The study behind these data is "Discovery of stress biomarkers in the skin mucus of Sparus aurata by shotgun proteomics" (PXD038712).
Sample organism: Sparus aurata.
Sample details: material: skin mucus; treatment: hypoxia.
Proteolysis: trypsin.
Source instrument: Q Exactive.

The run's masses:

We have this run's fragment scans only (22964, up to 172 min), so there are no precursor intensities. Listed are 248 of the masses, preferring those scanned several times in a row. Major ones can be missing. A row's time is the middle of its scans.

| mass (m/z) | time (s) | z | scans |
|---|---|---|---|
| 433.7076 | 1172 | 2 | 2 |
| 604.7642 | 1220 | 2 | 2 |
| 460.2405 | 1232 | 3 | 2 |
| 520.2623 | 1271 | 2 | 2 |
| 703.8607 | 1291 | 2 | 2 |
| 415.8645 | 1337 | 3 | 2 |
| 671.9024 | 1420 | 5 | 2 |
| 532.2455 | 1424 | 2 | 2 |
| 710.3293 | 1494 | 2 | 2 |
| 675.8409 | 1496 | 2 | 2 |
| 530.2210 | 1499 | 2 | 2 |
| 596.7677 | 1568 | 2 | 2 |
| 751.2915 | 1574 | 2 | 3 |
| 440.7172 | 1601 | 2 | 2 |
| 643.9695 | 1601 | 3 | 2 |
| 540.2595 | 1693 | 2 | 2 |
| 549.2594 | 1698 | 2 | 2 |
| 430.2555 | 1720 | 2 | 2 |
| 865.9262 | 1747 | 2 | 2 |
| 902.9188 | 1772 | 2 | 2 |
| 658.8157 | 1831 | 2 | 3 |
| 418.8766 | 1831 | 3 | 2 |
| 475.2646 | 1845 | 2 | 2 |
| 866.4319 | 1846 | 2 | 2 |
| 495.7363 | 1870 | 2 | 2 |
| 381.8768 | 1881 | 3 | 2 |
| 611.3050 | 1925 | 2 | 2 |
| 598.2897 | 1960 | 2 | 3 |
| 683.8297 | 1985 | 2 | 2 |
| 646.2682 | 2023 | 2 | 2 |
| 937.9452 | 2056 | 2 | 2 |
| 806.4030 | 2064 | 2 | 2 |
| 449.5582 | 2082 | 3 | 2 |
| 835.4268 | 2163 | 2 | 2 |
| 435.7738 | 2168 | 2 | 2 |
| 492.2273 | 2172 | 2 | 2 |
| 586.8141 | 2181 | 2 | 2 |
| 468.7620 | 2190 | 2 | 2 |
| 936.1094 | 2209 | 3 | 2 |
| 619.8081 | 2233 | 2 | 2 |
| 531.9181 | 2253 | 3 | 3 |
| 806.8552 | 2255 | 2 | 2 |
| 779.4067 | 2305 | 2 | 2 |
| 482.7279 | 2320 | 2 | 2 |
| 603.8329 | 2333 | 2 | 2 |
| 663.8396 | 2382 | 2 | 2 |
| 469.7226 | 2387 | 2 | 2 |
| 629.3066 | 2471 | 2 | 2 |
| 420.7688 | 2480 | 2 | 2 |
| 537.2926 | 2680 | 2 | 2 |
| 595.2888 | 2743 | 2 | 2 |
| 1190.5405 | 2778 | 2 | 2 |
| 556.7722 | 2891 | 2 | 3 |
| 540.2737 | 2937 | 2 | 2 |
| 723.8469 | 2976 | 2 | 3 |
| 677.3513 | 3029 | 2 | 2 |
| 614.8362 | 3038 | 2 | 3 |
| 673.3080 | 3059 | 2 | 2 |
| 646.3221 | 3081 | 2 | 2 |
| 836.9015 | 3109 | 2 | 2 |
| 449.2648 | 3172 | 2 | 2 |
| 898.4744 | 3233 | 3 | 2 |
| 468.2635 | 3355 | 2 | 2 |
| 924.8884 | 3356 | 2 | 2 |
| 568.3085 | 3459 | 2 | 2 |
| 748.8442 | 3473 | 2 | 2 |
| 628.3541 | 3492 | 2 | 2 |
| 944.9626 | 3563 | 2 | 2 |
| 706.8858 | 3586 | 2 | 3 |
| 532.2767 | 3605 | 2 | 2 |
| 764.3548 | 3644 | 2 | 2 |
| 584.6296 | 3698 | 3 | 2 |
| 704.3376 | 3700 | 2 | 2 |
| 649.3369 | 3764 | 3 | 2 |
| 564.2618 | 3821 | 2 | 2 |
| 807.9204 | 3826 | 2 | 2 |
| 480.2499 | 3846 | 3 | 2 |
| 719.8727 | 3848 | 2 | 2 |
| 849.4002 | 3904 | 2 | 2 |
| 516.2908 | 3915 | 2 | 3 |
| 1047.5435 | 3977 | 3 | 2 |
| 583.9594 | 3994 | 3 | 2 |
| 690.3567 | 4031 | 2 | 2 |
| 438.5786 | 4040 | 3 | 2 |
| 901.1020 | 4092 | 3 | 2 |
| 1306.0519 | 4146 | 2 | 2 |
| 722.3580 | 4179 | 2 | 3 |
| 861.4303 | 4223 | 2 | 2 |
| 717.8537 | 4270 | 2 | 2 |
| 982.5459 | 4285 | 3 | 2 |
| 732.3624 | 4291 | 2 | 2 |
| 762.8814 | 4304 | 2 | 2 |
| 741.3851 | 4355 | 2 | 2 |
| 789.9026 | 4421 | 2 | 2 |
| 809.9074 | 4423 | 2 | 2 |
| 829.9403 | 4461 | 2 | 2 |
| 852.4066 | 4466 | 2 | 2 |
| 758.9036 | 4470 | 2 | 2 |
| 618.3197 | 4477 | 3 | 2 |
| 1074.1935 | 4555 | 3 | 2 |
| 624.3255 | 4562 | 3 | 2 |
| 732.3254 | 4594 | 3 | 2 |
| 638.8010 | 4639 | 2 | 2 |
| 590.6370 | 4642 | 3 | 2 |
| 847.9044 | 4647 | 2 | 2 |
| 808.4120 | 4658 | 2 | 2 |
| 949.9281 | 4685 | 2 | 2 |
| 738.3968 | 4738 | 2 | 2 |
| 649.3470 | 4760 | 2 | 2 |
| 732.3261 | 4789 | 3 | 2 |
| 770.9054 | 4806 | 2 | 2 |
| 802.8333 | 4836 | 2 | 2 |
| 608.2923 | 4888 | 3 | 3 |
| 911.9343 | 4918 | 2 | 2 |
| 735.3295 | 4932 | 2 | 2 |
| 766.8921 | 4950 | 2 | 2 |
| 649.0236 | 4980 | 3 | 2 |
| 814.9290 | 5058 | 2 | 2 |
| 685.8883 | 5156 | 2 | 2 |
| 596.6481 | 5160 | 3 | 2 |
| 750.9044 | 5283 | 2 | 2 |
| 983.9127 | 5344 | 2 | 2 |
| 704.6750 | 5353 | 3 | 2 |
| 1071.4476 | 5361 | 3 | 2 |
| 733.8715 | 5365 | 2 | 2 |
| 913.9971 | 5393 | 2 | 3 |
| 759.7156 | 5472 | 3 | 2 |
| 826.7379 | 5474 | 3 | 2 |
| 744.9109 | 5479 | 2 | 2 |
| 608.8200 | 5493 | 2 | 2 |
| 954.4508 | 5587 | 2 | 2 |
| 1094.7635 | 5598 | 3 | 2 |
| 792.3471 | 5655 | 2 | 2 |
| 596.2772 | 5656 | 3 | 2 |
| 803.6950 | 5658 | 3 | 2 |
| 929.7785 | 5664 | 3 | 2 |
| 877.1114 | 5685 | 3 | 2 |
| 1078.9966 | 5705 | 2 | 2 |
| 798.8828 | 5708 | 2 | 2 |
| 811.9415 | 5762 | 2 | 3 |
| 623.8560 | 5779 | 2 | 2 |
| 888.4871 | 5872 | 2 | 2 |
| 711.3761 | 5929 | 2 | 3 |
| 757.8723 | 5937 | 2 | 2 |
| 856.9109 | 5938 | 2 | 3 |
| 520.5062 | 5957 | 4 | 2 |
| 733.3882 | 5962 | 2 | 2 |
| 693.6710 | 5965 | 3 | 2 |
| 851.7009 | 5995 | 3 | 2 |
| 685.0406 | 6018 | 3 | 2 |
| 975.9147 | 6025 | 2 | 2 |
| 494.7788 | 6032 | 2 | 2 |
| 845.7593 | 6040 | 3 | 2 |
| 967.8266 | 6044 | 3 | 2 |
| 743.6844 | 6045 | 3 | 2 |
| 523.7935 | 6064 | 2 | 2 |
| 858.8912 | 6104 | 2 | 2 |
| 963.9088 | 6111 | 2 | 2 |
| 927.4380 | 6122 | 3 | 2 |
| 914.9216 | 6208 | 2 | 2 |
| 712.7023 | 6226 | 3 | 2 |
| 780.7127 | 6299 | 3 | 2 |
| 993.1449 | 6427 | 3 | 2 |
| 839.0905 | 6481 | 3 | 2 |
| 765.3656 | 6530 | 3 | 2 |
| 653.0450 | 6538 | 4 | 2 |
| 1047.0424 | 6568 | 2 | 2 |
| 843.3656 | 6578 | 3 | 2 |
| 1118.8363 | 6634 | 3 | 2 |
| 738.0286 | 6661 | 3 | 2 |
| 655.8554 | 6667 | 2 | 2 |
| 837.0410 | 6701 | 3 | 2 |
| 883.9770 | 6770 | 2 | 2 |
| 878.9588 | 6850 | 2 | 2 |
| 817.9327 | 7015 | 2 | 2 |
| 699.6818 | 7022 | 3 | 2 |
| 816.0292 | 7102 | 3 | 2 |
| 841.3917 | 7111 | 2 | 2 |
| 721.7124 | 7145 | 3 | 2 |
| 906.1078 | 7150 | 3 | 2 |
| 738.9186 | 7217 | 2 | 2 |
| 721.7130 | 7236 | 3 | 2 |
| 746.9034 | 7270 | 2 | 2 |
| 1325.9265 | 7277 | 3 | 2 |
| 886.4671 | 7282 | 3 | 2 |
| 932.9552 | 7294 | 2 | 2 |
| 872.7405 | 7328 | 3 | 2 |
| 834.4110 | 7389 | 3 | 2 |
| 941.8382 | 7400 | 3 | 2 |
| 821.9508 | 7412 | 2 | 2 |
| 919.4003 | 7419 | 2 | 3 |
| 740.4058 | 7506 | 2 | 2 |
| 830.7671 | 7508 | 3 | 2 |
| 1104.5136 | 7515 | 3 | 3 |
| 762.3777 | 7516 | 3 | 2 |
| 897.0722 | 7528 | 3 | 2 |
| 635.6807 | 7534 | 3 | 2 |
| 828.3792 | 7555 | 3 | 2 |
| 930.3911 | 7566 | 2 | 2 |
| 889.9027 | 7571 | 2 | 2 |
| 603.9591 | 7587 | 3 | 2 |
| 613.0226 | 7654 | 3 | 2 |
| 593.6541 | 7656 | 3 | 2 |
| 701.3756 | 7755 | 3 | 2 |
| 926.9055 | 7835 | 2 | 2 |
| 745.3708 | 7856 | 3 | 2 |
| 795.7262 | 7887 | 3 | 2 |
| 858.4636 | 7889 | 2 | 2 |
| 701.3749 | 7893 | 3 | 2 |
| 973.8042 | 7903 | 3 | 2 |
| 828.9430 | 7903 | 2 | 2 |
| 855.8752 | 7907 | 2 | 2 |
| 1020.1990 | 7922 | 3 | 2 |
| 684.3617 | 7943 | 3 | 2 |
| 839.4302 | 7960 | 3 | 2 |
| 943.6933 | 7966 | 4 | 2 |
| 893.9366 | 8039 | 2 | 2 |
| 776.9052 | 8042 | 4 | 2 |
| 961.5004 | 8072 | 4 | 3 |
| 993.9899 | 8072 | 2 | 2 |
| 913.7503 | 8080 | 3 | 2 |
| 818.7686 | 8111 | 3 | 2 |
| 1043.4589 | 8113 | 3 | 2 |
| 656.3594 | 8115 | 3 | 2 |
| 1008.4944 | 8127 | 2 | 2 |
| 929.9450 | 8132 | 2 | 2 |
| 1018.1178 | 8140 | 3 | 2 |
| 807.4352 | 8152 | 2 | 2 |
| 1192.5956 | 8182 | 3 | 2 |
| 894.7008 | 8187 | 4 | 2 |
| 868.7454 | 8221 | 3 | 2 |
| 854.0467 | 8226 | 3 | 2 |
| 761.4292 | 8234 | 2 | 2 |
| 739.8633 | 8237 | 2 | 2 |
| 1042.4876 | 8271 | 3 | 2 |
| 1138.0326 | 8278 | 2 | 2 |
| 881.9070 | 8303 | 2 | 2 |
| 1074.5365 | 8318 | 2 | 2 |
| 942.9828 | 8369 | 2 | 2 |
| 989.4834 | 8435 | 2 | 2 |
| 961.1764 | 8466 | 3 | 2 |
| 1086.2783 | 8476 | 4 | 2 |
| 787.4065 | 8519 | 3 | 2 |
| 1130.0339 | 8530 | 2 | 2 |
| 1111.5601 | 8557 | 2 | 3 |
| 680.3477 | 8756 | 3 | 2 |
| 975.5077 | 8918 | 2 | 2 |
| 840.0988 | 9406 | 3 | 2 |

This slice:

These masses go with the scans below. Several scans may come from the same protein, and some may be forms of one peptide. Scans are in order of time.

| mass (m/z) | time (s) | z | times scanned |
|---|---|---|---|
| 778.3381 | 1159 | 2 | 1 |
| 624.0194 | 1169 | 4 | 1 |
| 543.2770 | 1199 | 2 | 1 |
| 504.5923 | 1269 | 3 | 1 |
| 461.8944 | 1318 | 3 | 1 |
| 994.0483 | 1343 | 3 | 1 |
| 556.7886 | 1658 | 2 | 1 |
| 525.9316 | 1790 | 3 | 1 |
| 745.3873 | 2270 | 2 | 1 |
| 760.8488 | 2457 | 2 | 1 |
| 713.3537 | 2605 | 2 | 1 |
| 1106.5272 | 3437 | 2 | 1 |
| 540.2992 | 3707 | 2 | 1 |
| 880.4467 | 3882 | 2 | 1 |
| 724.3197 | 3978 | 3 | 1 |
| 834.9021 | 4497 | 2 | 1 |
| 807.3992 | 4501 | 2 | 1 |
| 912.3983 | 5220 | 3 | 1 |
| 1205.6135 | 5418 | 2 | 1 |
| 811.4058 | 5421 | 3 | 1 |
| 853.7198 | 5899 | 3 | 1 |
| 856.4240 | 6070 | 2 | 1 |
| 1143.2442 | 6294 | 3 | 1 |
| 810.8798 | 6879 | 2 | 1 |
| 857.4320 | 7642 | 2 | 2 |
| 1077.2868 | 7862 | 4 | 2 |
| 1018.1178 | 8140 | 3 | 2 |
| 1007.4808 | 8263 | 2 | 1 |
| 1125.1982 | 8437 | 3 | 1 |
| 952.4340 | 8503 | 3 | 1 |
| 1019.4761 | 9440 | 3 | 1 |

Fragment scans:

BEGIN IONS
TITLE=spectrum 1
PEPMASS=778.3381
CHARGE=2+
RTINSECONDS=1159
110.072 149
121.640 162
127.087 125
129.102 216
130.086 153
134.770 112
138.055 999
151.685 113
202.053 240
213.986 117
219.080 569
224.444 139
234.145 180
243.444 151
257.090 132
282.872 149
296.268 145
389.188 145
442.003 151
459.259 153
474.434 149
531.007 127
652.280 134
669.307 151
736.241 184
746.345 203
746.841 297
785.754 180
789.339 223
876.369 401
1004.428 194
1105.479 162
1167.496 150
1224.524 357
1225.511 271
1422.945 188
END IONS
Leading candidate: AM(+15.99)IGYQSHDDTSSK, probability 0.99
Protein: Eukaryotic translation initiation factor 4E family member 1c (eif4e1c, A0A671YPX2)
Fragment matches:
| m/z | ion |
|---|---|
| 110.07 | immonium H |
| 129.10 | y1-H2O+ |
| 130.09 | y1-NH3+ |
| 219.08 | b2+ |
| 234.15 | y2+ |
| 389.19 | b4+ |
| 652.28 | y6+ |
| 669.31 | y12++ |
| 746.35 | prec-CH4SO++ |
| 746.84 | prec-CH4SO++ isotope |
| 789.34 | y7+ |
| 876.37 | y8+ |
| 1004.43 | y9+ |
| 1167.50 | y10+ |
| 1224.52 | y11+ |

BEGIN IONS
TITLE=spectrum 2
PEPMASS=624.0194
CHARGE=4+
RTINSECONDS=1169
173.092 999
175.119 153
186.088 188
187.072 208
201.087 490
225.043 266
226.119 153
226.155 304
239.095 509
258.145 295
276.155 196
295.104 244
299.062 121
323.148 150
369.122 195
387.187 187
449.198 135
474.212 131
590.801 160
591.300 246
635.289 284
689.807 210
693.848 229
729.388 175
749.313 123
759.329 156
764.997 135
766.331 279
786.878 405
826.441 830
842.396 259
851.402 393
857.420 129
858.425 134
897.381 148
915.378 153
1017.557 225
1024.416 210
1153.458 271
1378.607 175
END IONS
Leading candidate: AENANNDKEEPKEEEMTEEEK, probability 0.90
Protein: Transcription elongation regulator 1 (TCERG1, A0A671VM59)
Fragment matches:
| m/z | ion |
|---|---|
| 173.09 | a2+ |
| 201.09 | b2+ |
| 258.15 | y2-H2O+ |
| 276.16 | y2+ |
| 387.19 | y3-H2O+ |
| 635.29 | y5+ |
| 689.81 | y11++ |
| 765.00 | y19+++ |
| 766.33 | y6+ |
| 1024.42 | y8+ |
| 1153.46 | y9+ |
| 1378.61 | y11+ |

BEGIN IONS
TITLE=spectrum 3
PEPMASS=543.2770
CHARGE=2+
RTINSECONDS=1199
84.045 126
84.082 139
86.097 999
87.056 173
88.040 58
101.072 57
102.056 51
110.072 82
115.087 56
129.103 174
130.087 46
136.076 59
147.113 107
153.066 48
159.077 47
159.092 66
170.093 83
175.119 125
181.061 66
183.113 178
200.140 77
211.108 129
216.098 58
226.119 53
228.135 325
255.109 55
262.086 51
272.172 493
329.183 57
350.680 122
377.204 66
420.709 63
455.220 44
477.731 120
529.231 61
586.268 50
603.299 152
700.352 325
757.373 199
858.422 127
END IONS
Leading candidate: LNTGPPETEK, probability 0.99
Protein: Tripartite motif containing 35-12 (A0A671WMY2)
Fragment matches:
| m/z | ion |
|---|---|
| 84.05 | immonium E-H2O |
| 84.08 | immonium K-NH3 |
| 86.10 | immonium L/I |
| 87.06 | immonium N |
| 102.06 | immonium E |
| 129.10 | y1-H2O+ |
| 130.09 | y1-NH3+ |
| 147.11 | y1+ |
| 159.08 | internal-TG |
| 200.14 | a2+ |
| 211.11 | b2-NH3+ |
| 216.10 | internal-NT |
| 228.14 | b2+ |
| 329.18 | b3+ |
| 350.68 | y6++ |
| 377.20 | y3+ |
| 420.71 | y8-H2O++ |
| 477.73 | y9-H2O++ |
| 586.27 | y5-NH3+ |
| 603.30 | y5+ |
| 700.35 | y6+ |
| 757.37 | y7+ |
| 858.42 | y8+ |

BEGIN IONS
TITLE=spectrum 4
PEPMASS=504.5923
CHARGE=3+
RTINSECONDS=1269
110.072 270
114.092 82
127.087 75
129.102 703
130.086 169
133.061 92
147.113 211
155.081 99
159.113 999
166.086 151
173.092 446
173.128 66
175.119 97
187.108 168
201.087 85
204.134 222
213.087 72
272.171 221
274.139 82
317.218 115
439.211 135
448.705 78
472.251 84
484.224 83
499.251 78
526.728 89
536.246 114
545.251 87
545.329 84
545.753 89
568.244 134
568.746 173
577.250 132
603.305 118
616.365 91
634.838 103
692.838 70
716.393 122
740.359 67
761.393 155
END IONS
Leading candidate: KLENC(+57.02)NHAVELGK, probability 0.90
Protein: Plastin-3 (PLS3, A0A671X3K8)
Fragment matches:
| m/z | ion |
|---|---|
| 110.07 | immonium H |
| 129.10 | y1-H2O+ |
| 130.09 | y1-NH3+ |
| 147.11 | y1+ |
| 159.11 | y3++ |
| 187.11 | y2-NH3+ |
| 204.13 | y2+ |
| 317.22 | y3+ |
| 448.71 | b7++ |
| 484.22 | b8++ |
| 545.33 | y5+ |
| 616.37 | y6+ |

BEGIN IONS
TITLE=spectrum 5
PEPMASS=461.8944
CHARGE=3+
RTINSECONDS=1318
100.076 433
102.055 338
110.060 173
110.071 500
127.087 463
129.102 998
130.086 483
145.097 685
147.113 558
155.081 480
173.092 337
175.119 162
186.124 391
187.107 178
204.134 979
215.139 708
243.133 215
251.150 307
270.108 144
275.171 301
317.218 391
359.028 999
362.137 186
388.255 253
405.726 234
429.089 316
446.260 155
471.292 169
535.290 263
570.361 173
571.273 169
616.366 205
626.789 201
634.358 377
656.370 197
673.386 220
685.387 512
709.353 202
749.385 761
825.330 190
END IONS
Compared with scan 4, the neutral mass is about 128.09 Da lighter. Recurring here: that scan's y1+, y2+, y3+ and y6+.
Leading candidate: LENC(+57.02)NHAVELGK, probability 0.99
Protein: Plastin-3 (PLS3, A0A671X3K8)
Fragment matches:
| m/z | ion |
|---|---|
| 102.06 | immonium E |
| 110.07 | immonium H |
| 129.10 | y1-H2O+ |
| 130.09 | y1-NH3+ |
| 147.11 | y1+ |
| 186.12 | y2-H2O+ |
| 187.11 | y2-NH3+ |
| 204.13 | y2+ |
| 215.14 | a2+ |
| 243.13 | b2+ |
| 317.22 | y3+ |
| 446.26 | y4+ |
| 571.27 | y10++ |
| 616.37 | y6+ |
| 626.79 | y11-H2O++ |

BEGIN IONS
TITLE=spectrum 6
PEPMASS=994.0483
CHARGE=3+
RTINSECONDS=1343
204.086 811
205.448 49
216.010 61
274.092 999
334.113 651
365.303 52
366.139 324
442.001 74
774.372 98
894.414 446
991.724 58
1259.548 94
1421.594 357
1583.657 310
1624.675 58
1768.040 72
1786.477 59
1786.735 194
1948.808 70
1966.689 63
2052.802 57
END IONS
Leading candidate: unknown

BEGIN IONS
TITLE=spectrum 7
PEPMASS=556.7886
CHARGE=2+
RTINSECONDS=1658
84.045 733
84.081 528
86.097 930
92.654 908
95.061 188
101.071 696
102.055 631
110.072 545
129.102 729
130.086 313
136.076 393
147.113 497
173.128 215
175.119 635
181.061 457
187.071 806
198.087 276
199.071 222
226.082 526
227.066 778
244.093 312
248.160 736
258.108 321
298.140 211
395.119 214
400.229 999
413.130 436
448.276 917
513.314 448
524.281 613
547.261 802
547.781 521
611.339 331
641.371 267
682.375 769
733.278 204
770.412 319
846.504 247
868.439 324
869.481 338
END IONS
Leading candidate: QDVEQLPQR, probability 0.99
Protein: NADPH oxidase activator 1 (A0A671WS66)
Fragment matches:
| m/z | ion |
|---|---|
| 84.05 | immonium E-H2O |
| 86.10 | immonium L/I |
| 101.07 | a1+ |
| 102.06 | immonium E |
| 175.12 | y1+ |
| 226.08 | b2-H2O+ |
| 227.07 | b2-NH3+ |
| 244.09 | b2+ |
| 400.23 | y3+ |
| 513.31 | y4+ |
| 547.78 | prec-H2O++ |
| 641.37 | y5+ |
| 770.41 | y6+ |
| 869.48 | y7+ |

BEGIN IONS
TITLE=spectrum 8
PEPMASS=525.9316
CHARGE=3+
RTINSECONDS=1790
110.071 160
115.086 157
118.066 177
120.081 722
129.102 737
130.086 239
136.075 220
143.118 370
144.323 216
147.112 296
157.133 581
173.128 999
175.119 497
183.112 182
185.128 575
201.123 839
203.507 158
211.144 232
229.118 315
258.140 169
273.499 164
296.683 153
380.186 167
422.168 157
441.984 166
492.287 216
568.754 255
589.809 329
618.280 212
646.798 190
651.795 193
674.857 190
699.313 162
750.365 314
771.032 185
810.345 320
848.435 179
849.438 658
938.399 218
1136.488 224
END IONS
Leading candidate: LAVGVVEQSRDC(+57.02)DK, probability 0.90
Protein: Bryoporin-like (LOC115574957, A0A671XS76)
Fragment matches:
| m/z | ion |
|---|---|
| 129.10 | y1-H2O+ |
| 130.09 | y1-NH3+ |
| 147.11 | y1+ |
| 157.13 | a2+ |
| 185.13 | b2+ |
| 422.17 | y3+ |
| 568.75 | y9++ |
| 618.28 | y10++ |
| 646.80 | y11++ |
| 1136.49 | y9+ |

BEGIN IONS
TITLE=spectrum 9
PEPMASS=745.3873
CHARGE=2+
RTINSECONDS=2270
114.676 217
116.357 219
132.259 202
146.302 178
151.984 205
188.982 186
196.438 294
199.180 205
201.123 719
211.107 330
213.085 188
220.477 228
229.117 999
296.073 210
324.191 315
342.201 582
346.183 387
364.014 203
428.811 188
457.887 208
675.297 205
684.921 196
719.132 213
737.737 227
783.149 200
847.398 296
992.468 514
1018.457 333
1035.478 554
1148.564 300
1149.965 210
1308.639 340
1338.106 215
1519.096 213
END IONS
Leading candidate: EVLLSTSQER(+0.98)GGGR, probability 0.75; else EVLLSTSQ(+0.98)ERGGGR, probability 0.05
Protein: NADPH oxidase activator 1 (A0A671WS66), if the peptide is right
Fragment matches (top candidate):
| m/z | ion |
|---|---|
| 201.12 | a2+ |
| 211.11 | b2-H2O+ |
| 229.12 | b2+ |
| 324.19 | b3-H2O+ |
| 342.20 | b3+ |
| 346.18 | y4+ |
| 847.40 | y8+ |
| 1018.46 | y10-NH3+ |
| 1035.48 | y10+ |
| 1148.56 | y11+ |

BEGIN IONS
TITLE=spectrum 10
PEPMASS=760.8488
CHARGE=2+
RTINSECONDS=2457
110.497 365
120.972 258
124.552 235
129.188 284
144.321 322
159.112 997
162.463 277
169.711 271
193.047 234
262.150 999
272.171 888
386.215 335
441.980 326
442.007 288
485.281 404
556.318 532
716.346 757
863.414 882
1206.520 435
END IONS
Leading candidate: SVQDNNFC(+57.02)AVNPR, probability 0.99
Protein: Coronin (CORO2A, A0A671WN44)
Fragment matches:
| m/z | ion |
|---|---|
| 159.11 | a2+ |
| 272.17 | y2+ |
| 386.22 | y3+ |
| 485.28 | y4+ |
| 556.32 | y5+ |
| 716.35 | y6+ |
| 863.41 | y7+ |
| 1206.52 | y10+ |

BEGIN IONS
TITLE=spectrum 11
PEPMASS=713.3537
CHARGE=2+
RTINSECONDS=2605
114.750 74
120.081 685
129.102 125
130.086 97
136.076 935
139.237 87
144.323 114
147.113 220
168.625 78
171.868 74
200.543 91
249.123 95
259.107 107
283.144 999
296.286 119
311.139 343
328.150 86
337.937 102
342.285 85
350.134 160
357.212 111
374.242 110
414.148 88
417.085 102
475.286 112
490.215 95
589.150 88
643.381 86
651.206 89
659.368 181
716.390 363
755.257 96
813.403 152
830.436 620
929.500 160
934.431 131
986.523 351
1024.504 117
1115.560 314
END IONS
Leading candidate: FYEGVNGPSTQVK, probability 0.99
Protein: Eukaryotic translation elongation factor 1 delta a (guanine nucleotide exchange protein) (eef1da, A0A671VK19)
Fragment matches:
| m/z | ion |
|---|---|
| 120.08 | immonium F |
| 129.10 | y1-H2O+ |
| 130.09 | y1-NH3+ |
| 136.08 | immonium Y |
| 147.11 | y1+ |
| 283.14 | a2+ |
| 311.14 | b2+ |
| 350.13 | internal-YEG |
| 357.21 | y3-NH3+ |
| 374.24 | y3+ |
| 475.29 | y4+ |
| 659.37 | y6+ |
| 716.39 | y7+ |
| 813.40 | y8-NH3+ |
| 830.44 | y8+ |
| 929.50 | y9+ |
| 986.52 | y10+ |
| 1115.56 | y11+ |

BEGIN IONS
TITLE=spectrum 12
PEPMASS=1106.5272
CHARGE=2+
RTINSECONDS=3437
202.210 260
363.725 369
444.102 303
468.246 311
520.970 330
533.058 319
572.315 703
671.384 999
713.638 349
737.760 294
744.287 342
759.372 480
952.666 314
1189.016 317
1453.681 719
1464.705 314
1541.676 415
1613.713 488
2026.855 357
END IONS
Leading candidate: KLEDIC(+57.02)PSTHNMDVPNVSR, probability 0.60
Protein: Eukaryotic translation initiation factor 5A (eif5a2, A0A671YTM4), if the peptide is right
Fragment matches:
| m/z | ion |
|---|---|
| 468.25 | b4-H2O+ |
| 572.32 | y5+ |
| 671.38 | y6+ |
| 759.37 | b6+ |
| 1453.68 | y13+ |
| 1541.68 | b13+ |
| 1613.71 | y14+ |

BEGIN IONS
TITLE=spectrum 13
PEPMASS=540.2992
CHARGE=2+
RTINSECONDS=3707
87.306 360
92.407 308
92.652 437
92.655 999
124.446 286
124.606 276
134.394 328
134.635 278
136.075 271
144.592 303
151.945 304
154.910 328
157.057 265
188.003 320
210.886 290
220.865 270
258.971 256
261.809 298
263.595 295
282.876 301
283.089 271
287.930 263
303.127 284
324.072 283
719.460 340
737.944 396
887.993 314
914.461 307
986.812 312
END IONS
Leading candidate: SLC(+57.02)KM(+15.99)LLAK, probability 0.25
Protein: G protein-coupled receptor kinase (GRK6, A0A671V9Y8), if the peptide is right
Fragment matches:
| m/z | ion |
|---|---|
| 719.46 | y6+ |

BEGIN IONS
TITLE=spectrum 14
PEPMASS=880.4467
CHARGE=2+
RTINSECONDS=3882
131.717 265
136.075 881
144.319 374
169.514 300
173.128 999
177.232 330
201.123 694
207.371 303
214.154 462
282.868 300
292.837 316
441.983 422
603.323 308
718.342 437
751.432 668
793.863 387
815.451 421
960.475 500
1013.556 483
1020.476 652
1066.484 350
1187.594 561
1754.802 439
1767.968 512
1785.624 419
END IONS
Leading candidate: TVVDGTNLELQEANTR, probability 0.90
Protein: Cingulin b (cgnb, A0A671UQ60)
Fragment matches:
| m/z | ion |
|---|---|
| 173.13 | a2+ |
| 201.12 | b2+ |
| 718.34 | y6+ |
| 960.48 | y8+ |
| 1187.59 | y10+ |

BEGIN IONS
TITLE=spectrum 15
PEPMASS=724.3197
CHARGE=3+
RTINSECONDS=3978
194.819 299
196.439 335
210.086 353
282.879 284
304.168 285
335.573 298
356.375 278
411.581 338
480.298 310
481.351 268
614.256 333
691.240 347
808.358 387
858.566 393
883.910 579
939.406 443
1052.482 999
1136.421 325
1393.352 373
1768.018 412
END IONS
Leading candidate: unknown

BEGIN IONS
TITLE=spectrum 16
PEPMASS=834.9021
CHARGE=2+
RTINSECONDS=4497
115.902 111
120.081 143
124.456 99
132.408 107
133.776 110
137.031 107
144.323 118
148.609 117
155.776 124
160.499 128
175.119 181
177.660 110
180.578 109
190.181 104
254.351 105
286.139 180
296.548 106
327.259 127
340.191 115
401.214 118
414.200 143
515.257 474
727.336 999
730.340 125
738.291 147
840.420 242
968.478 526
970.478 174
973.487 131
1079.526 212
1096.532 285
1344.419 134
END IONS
Leading candidate: LGDTWQQLPDNPER, probability 0.99
Protein: a variant or close relative of Tripartite motif containing 35-12 (A0A671WMY2)
Fragment matches:
| m/z | ion |
|---|---|
| 175.12 | y1+ |
| 286.14 | b3+ |
| 401.21 | y3+ |
| 515.26 | y4+ |
| 727.34 | y6+ |
| 840.42 | y7+ |
| 968.48 | y8+ |
| 1096.53 | y9+ |

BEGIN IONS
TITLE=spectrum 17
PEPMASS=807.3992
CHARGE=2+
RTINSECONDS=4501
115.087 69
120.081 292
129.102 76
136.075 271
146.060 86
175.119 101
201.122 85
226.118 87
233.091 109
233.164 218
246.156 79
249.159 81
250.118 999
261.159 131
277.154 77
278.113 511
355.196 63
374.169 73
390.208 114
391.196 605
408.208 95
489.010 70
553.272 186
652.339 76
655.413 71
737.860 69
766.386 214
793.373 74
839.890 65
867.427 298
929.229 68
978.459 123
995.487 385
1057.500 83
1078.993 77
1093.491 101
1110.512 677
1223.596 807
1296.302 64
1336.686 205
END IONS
Leading candidate: NYILDQTNVYGSAR, probability 0.99
Protein: Heterogeneous nuclear ribonucleoprotein U like 1 (HNRNPUL1, A0A671XLI7)
Fragment matches:
| m/z | ion |
|---|---|
| 136.08 | immonium Y |
| 175.12 | y1+ |
| 246.16 | y2+ |
| 249.16 | internal-YI-CO |
| 250.12 | a2+ |
| 277.15 | internal-YI |
| 278.11 | b2+ |
| 374.17 | b3-NH3+ |
| 390.21 | y4+ |
| 391.20 | b3+ |
| 553.27 | y5+ |
| 652.34 | y6+ |
| 766.39 | y7+ |
| 867.43 | y8+ |
| 978.46 | y9-NH3+ |
| 995.49 | y9+ |
| 1093.49 | y10-NH3+ |
| 1110.51 | y10+ |
| 1223.60 | y11+ |
| 1336.69 | y12+ |

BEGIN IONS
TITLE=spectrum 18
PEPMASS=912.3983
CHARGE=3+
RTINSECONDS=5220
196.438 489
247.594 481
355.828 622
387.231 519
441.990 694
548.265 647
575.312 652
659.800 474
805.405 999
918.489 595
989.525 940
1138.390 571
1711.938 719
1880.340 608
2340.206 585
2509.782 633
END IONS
Leading candidate: GGEDAEEGGQDEVEQSEAITETVAER, probability 0.60
Protein: Trichohyalin-like (LOC115580185, A0A671TIU8), if the peptide is right
Fragment matches:
| m/z | ion |
|---|---|
| 575.31 | y5+ |
| 805.41 | y7+ |
| 918.49 | y8+ |
| 989.53 | y9+ |

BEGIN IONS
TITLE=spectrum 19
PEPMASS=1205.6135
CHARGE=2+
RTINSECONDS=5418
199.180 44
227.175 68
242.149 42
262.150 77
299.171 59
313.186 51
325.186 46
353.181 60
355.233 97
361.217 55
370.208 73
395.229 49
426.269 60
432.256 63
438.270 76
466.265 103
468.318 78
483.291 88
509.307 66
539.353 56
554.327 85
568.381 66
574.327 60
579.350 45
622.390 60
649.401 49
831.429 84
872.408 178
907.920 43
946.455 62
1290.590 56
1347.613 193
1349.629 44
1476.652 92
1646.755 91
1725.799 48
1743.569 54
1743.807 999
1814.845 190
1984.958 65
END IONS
Leading candidate: LLAQGLAPGLEGSEQDQEAAAVSR, probability 0.99
Protein: Clustered mitochondria protein homolog (si:ch211-166a6.5, A0A671VX12)
Fragment matches:
| m/z | ion |
|---|---|
| 199.18 | a2+ |
| 227.18 | b2+ |
| 242.15 | internal-GLA |
| 262.15 | y2+ |
| 299.17 | internal-QGL |
| 313.19 | internal-LAQ |
| 361.22 | y3+ |
| 370.21 | internal-LAQG |
| 426.27 | b4+ |
| 432.26 | y4+ |
| 466.27 | b5-NH3+ |
| 483.29 | b5+ |
| 574.33 | y6+ |
| 579.35 | b6-NH3+ |
| 649.40 | b7-H2O+ |
| 831.43 | y8+ |
| 872.41 | y17++ |
| 907.92 | y18++ |
| 946.46 | y9+ |
| 1290.59 | y12+ |
| 1347.61 | y13+ |
| 1476.65 | y14+ |
| 1646.76 | y16+ |
| 1725.80 | y17-H2O+ |
| 1743.81 | y17+ |
| 1814.85 | y18+ |
| 1984.96 | y20+ |

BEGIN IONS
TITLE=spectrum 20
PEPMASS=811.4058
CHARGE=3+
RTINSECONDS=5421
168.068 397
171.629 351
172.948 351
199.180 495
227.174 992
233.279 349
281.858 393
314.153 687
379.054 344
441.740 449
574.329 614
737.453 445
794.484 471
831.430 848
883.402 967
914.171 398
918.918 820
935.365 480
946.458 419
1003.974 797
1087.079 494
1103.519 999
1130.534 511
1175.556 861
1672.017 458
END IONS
Leading candidate: LLAQGLAPGLEGSEQDQEAAAVSR + a sodium ion in place of a proton (+21.982 Da) (site open), probability 0.40
Protein: Clustered mitochondria protein homolog (si:ch211-166a6.5, A0A671VX12), if the peptide is right
Fragment matches:
| m/z | ion |
|---|---|
| 199.18 | a2+ |
| 227.17 | b2+ |
| 574.33 | y6+ |
| 831.43 | y8+ |
| 883.40 | y17++ |
| 918.92 | y18++ |
| 946.46 | y9+ |
| 1003.97 | y20++ |
| 1103.52 | y22++ |

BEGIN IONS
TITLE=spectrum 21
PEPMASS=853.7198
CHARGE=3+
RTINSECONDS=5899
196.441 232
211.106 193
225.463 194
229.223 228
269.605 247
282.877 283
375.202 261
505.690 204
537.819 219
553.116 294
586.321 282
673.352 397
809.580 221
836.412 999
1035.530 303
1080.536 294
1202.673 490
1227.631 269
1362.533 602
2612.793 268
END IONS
Leading candidate: TPNTPSEFEDDEYVVYSPDQVK, probability 0.60
Protein: Poly [ADP-ribose] polymerase (parp4, A0A671Z2W0), if the peptide is right
Fragment matches:
| m/z | ion |
|---|---|
| 586.32 | y5+ |
| 673.35 | y6+ |
| 836.41 | y7+ |
| 1362.53 | b12+ |

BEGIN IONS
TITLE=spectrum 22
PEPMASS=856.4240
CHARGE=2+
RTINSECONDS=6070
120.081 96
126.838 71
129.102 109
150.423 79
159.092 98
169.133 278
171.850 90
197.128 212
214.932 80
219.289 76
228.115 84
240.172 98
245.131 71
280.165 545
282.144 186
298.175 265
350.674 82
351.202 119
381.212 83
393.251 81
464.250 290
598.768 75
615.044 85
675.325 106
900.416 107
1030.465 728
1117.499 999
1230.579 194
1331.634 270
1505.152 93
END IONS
Leading candidate: (+42.01)-AAPVTISPEEEEELR, probability 0.90
Protein: Lymphocyte cytosolic protein 1 (L-plastin) (LCP1, A0A671TQQ4)
Fragment matches:
| m/z | ion |
|---|---|
| 169.13 | internal-PV-CO |
| 197.13 | internal-PV |
| 280.17 | internal-PVT-H2O |
| 282.14 | b3+ |
| 298.18 | internal-PVT |
| 381.21 | b4+ |
| 464.25 | b5-H2O+ |
| 675.33 | y5+ |
| 1030.47 | y8+ |
| 1117.50 | y9+ |
| 1230.58 | y10+ |
| 1331.63 | y11+ |

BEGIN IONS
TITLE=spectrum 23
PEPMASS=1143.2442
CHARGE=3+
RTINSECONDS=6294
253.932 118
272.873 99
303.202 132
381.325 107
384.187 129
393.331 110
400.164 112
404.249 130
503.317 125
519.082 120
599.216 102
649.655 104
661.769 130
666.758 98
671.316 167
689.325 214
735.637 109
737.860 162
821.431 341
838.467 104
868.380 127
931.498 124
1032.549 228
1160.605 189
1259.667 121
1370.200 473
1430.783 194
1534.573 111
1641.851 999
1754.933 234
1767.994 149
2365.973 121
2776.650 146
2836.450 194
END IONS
Leading candidate: not identified

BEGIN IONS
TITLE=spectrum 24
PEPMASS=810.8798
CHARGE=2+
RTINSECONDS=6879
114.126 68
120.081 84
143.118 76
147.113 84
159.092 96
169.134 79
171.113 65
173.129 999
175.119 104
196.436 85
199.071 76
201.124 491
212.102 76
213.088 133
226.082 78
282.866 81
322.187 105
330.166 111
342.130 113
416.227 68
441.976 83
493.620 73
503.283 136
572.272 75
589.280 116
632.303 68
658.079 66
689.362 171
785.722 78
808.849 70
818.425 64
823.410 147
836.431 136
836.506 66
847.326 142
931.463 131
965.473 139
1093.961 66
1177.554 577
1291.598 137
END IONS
Leading candidate: SIENPDEFWGDIAK, probability 0.99
Protein: Propionate--CoA ligase (ACSS2, A0A671Z0X7)
Fragment matches:
| m/z | ion |
|---|---|
| 120.08 | immonium F |
| 147.11 | y1+ |
| 159.09 | immonium W |
| 173.13 | a2+ |
| 201.12 | b2+ |
| 212.10 | internal-NP |
| 213.09 | internal-PD |
| 330.17 | b3+ |
| 342.13 | internal-PDE |
| 503.28 | y5+ |
| 589.28 | y10++ |
| 689.36 | y6+ |
| 818.43 | y7-H2O+ |
| 836.43 | y7+ |
| 965.47 | y8+ |
| 1177.55 | y10+ |
| 1291.60 | y11+ |

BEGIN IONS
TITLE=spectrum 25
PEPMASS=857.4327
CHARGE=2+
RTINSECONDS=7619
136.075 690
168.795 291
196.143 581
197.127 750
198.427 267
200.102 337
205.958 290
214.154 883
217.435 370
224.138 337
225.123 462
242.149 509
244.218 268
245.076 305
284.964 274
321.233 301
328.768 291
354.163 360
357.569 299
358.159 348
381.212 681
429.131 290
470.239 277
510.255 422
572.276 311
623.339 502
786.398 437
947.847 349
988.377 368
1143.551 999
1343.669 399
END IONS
Leading candidate: QLESIDELYLEYAK, probability 0.99
Protein: Actinin alpha 4 (ACTN4, A0A671WKF9)
Fragment matches:
| m/z | ion |
|---|---|
| 136.08 | immonium Y |
| 214.15 | a2+ |
| 224.14 | b2-H2O+ |
| 225.12 | b2-NH3+ |
| 242.15 | b2+ |
| 245.08 | internal-DE |
| 354.16 | b3-NH3+ |
| 358.16 | internal-IDE |
| 381.21 | y3+ |
| 510.26 | y4+ |
| 572.28 | y9++ |
| 623.34 | y5+ |
| 786.40 | y6+ |
| 1143.55 | y9+ |
| 1343.67 | y11+ |

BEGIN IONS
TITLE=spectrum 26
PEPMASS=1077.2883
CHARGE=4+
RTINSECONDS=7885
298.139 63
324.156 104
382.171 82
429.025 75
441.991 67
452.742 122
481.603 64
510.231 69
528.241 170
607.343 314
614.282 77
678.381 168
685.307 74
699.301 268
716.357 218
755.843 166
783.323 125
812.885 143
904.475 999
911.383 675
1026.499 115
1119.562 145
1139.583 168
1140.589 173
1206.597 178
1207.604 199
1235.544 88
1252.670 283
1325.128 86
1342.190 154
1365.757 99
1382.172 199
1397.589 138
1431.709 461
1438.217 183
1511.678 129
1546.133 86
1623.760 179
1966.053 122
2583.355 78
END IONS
Leading candidate: TETAHQDGAPPEYLLPGSSERPLMALLPQSSQPEAPSYLK, probability 0.90
Protein: Clustered mitochondria protein homolog (si:ch211-166a6.5, A0A671VX12)
Fragment matches:
| m/z | ion |
|---|---|
| 298.14 | internal-PEA |
| 324.16 | internal-PPE |
| 452.74 | y8++ |
| 528.24 | internal-PQSSQ |
| 607.34 | y5+ |
| 678.38 | y6+ |
| 699.30 | b13++ |
| 716.36 | y13++ |
| 755.84 | b14++ |
| 783.32 | b7+ |
| 904.48 | y8+ |
| 911.38 | b9+ |
| 1119.56 | y10+ |
| 1206.60 | y11+ |
| 1207.60 | y11+ isotope |
| 1325.13 | b25++ |
| 1342.19 | y25++ |
| 1397.59 | b13+ |
| 1431.71 | y13+ |
| 1438.22 | b27++ |
| 1623.76 | b15+ |

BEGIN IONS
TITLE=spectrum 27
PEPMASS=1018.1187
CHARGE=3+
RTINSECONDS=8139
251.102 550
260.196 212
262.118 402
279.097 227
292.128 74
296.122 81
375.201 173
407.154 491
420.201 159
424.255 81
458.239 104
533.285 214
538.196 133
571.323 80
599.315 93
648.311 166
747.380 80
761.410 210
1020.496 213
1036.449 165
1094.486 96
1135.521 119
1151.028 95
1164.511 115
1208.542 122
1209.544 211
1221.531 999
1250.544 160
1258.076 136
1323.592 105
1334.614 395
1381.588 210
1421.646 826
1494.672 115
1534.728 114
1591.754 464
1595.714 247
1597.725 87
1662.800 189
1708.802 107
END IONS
Leading candidate: DYQMVDINDSYLTLMDDSGDTREDLK, probability 0.99
Protein: Eukaryotic translation initiation factor 5A (eif5a2, A0A671YTM4)
Fragment matches:
| m/z | ion |
|---|---|
| 251.10 | a2+ |
| 260.20 | y2+ |
| 279.10 | b2+ |
| 292.13 | internal-YQ |
| 407.15 | b3+ |
| 538.20 | b4+ |
| 761.41 | y6+ |
| 1020.50 | y9+ |
| 1094.49 | y19++ |
| 1135.52 | y10+ |
| 1151.03 | y20++ |
| 1208.54 | y21++ |
| 1250.54 | y11+ |
| 1258.08 | y22++ |
| 1323.59 | y23++ |
| 1381.59 | y12+ |
| 1494.67 | y13+ |
| 1595.71 | y14+ |
| 1708.80 | y15+ |
Apparently also in the isolation window: FNLAGLSIGQC(+57.02)EVDIMNR/2 at m/z 1019.00, with b2+ 262.12, b3+ 375.20, y3+ 420.20, y4+ 533.29, y5+ 648.31, y6+ 747.38, y8+ 1036.45, y9+ 1164.51, y10+ 1221.53, y11+ 1334.61, y12+ 1421.65, y13+ 1534.73, y14+ 1591.75, y15+ 1662.80

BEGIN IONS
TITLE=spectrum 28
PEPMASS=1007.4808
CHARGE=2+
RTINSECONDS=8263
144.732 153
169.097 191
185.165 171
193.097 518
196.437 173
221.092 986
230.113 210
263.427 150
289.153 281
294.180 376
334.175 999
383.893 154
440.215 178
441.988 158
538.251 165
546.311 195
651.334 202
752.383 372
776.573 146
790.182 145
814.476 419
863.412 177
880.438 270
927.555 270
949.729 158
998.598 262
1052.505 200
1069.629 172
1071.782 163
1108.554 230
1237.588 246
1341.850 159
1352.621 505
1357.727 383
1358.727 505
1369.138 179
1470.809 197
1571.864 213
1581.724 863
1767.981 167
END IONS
Leading candidate: GYLVTQDELDQTLDEFK, probability 0.90
Protein: DNA-directed RNA polymerases I, II, and III subunit RPABC1 (POLR2E, A0A671TVQ9)
Fragment matches:
| m/z | ion |
|---|---|
| 193.10 | a2+ |
| 221.09 | b2+ |
| 230.11 | internal-TQ |
| 294.18 | y2+ |
| 334.18 | b3+ |
| 538.25 | y4+ |
| 651.33 | y5+ |
| 752.38 | y6+ |
| 863.41 | y7-NH3+ |
| 880.44 | y7+ |
| 1108.55 | y9+ |
| 1237.59 | y10+ |
| 1352.62 | y11+ |
| 1581.72 | y13+ |

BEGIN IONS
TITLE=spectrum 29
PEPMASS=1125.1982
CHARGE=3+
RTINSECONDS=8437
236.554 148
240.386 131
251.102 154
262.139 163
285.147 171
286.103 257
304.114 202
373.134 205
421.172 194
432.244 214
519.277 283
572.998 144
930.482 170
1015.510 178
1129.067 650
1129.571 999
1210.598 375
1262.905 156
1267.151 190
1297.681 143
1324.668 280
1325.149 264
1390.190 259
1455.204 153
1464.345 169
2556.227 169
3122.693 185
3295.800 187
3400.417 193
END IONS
Leading candidate: SESYQEDIYPMTAGNRPALTAEEWLSGIDK picked at isotope +2, probability 0.90
Protein: Coronin (CORO2A, A0A671WN44)
Fragment matches:
| m/z | ion |
|---|---|
| 251.10 | internal-SY |
| 262.14 | y2+ |
| 286.10 | b3-H2O+ |
| 304.11 | b3+ |
| 373.13 | internal-QED |
| 421.17 | internal-YQE |
| 432.24 | y4+ |
| 519.28 | y5+ |
| 1129.07 | y21++ |
| 1129.57 | y21++ isotope |
| 1210.60 | y22++ |
| 1267.15 | y23++ |

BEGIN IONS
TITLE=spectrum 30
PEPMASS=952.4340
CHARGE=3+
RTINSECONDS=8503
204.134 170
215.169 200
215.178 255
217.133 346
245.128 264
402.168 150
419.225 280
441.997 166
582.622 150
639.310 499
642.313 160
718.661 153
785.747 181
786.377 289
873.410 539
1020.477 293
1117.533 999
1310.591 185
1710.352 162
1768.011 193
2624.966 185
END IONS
Leading candidate: IGWSLNYC(+57.02)STQLGEEPFSFGYGGTGK, probability 0.90
Protein: Heterogeneous nuclear ribonucleoprotein U like 1 (HNRNPUL1, A0A671XLI7)
Fragment matches:
| m/z | ion |
|---|---|
| 204.13 | y2+ |
| 217.13 | internal-PF-CO |
| 245.13 | internal-PF |
| 419.23 | y5+ |
| 639.31 | y7+ |
| 786.38 | y8+ |
| 873.41 | y9+ |
| 1020.48 | y10+ |
| 1117.53 | y11+ |
| 1310.59 | b11+ |

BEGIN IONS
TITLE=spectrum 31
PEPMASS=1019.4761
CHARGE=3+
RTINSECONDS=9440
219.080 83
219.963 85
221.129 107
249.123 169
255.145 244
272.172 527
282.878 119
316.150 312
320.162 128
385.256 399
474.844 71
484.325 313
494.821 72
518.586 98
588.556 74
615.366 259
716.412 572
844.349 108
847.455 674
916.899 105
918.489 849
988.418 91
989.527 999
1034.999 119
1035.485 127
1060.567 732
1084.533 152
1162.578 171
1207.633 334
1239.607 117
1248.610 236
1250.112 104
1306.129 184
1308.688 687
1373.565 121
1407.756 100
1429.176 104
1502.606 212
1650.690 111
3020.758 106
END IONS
Leading candidate: SLDMDGNGVVSFEEFVTFAAAMTMVLPR and a sodium ion in place of a proton (+21.982 Da), position not fixed by the fragments, probability 0.90
Protein: EF-hand domain-containing protein (A0A671W847)
Fragment matches:
| m/z | ion |
|---|---|
| 221.13 | internal-TF-CO |
| 249.12 | internal-TF |
| 255.15 | y2-NH3+ |
| 272.17 | y2+ |
| 316.15 | b3+ |
| 320.16 | internal-TFA |
| 385.26 | y3+ |
| 484.33 | y4+ |
| 615.37 | y5+ |
| 716.41 | y6+ |
| 847.46 | y7+ |
| 918.49 | y8+ |
| 989.53 | y9+ |
| 1035.00 | y18++ |
| 1060.57 | y10+ |
| 1084.53 | y19++ |
| 1162.58 | y21++ |
| 1207.63 | y11+ |
| 1239.61 | y23-NH3++ |
| 1308.69 | y12+ |
| 1373.57 | b13+ |
| 1407.76 | y13+ |
| 1502.61 | b14+ |

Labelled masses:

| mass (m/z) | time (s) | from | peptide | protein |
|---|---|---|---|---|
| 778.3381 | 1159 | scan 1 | AM(+15.99)IGYQSHDDTSSK | eif4e1c |
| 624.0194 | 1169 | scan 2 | AENANNDKEEPKEEEMTEEEK | TCERG1 |
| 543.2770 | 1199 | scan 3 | LNTGPPETEK | Tripartite motif containing 35-12 (A0A671WMY2) |
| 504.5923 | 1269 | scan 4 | KLENC(+57.02)NHAVELGK | PLS3 |
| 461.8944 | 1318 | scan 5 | LENC(+57.02)NHAVELGK | PLS3 |
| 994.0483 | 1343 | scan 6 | no label | - |
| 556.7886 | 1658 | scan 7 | QDVEQLPQR | NADPH oxidase activator 1 (A0A671WS66) |
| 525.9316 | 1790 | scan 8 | LAVGVVEQSRDC(+57.02)DK | Bryoporin-like (A0A671XS76) |
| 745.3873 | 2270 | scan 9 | EVLLSTSQER(+0.98)GGGR (uncertain) | NADPH oxidase activator 1 (A0A671WS66), if the peptide is right |
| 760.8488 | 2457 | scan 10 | SVQDNNFC(+57.02)AVNPR | CORO2A |
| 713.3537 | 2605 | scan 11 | FYEGVNGPSTQVK | eef1da |
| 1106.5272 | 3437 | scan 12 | KLEDIC(+57.02)PSTHNMDVPNVSR (uncertain) | eif5a2, if the peptide is right |
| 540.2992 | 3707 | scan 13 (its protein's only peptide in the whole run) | SLC(+57.02)KM(+15.99)LLAK (only a guess) | GRK6, if the peptide is right (rests on one peptide) |
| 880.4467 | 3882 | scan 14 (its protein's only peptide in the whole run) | TVVDGTNLELQEANTR | cgnb (rests on one peptide) |
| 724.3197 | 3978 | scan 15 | no label | - |
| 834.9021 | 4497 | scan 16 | LGDTWQQLPDNPER | a variant or close relative of Tripartite motif containing 35-12 (A0A671WMY2) |
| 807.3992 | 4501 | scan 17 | NYILDQTNVYGSAR | HNRNPUL1 |
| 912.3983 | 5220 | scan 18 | GGEDAEEGGQDEVEQSEAITETVAER (uncertain) | Trichohyalin-like (A0A671TIU8), if the peptide is right |
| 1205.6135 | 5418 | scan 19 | LLAQGLAPGLEGSEQDQEAAAVSR | si:ch211-166a6.5 |
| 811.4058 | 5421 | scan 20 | LLAQGLAPGLEGSEQDQEAAAVSR with a sodium ion in place of a proton (+21.982 Da); the site is not settled (only a guess) | si:ch211-166a6.5, if the peptide is right |
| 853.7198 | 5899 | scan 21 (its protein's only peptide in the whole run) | TPNTPSEFEDDEYVVYSPDQVK (uncertain) | parp4, if the peptide is right (rests on one peptide) |
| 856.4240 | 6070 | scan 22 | (+42.01)-AAPVTISPEEEEELR | LCP1 |
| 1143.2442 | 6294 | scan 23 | no label | - |
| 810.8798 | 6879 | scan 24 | SIENPDEFWGDIAK | ACSS2 |
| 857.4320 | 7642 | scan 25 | QLESIDELYLEYAK | ACTN4 |
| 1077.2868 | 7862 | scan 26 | TETAHQDGAPPEYLLPGSSERPLMALLPQSSQPEAPSYLK | si:ch211-166a6.5 |
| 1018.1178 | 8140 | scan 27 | DYQMVDINDSYLTLMDDSGDTREDLK | eif5a2 |
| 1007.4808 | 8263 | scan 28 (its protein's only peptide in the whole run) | GYLVTQDELDQTLDEFK | POLR2E (rests on one peptide) |
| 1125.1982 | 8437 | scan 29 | SESYQEDIYPMTAGNRPALTAEEWLSGIDK picked at isotope +2 | CORO2A |
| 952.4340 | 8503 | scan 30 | IGWSLNYC(+57.02)STQLGEEPFSFGYGGTGK | HNRNPUL1 |
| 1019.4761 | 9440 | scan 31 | SLDMDGNGVVSFEEFVTFAAAMTMVLPR with a sodium ion in place of a proton (+21.982 Da) (unlocalised) | EF-hand domain-containing protein (A0A671W847) |

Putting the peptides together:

- Scans 3 and 16: 2 peptides of Tripartite motif containing 35-12 (A0A671WMY2) or of its close relatives.
- Scans 4 and 5: 2 peptides of Plastin-3 (PLS3, A0A671X3K8). These scans cover residues 455-467 of its 627 residues.
- Scans 10 and 29: 2 peptides of Coronin (CORO2A, A0A671WN44). These scans cover residues 46-58 and 373-402 of its 535 residues.
- Scans 17 and 30: 2 peptides of Heterogeneous nuclear ribonucleoprotein U like 1 (HNRNPUL1, A0A671XLI7). These scans cover residues 352-377 and 569-582 of its 887 residues.
- Scans 19 and 26: 2 peptides of Clustered mitochondria protein homolog (si:ch211-166a6.5, A0A671VX12). These scans cover residues 175-214 and 469-492 of its 1405 residues. Scan 20 may belong here too.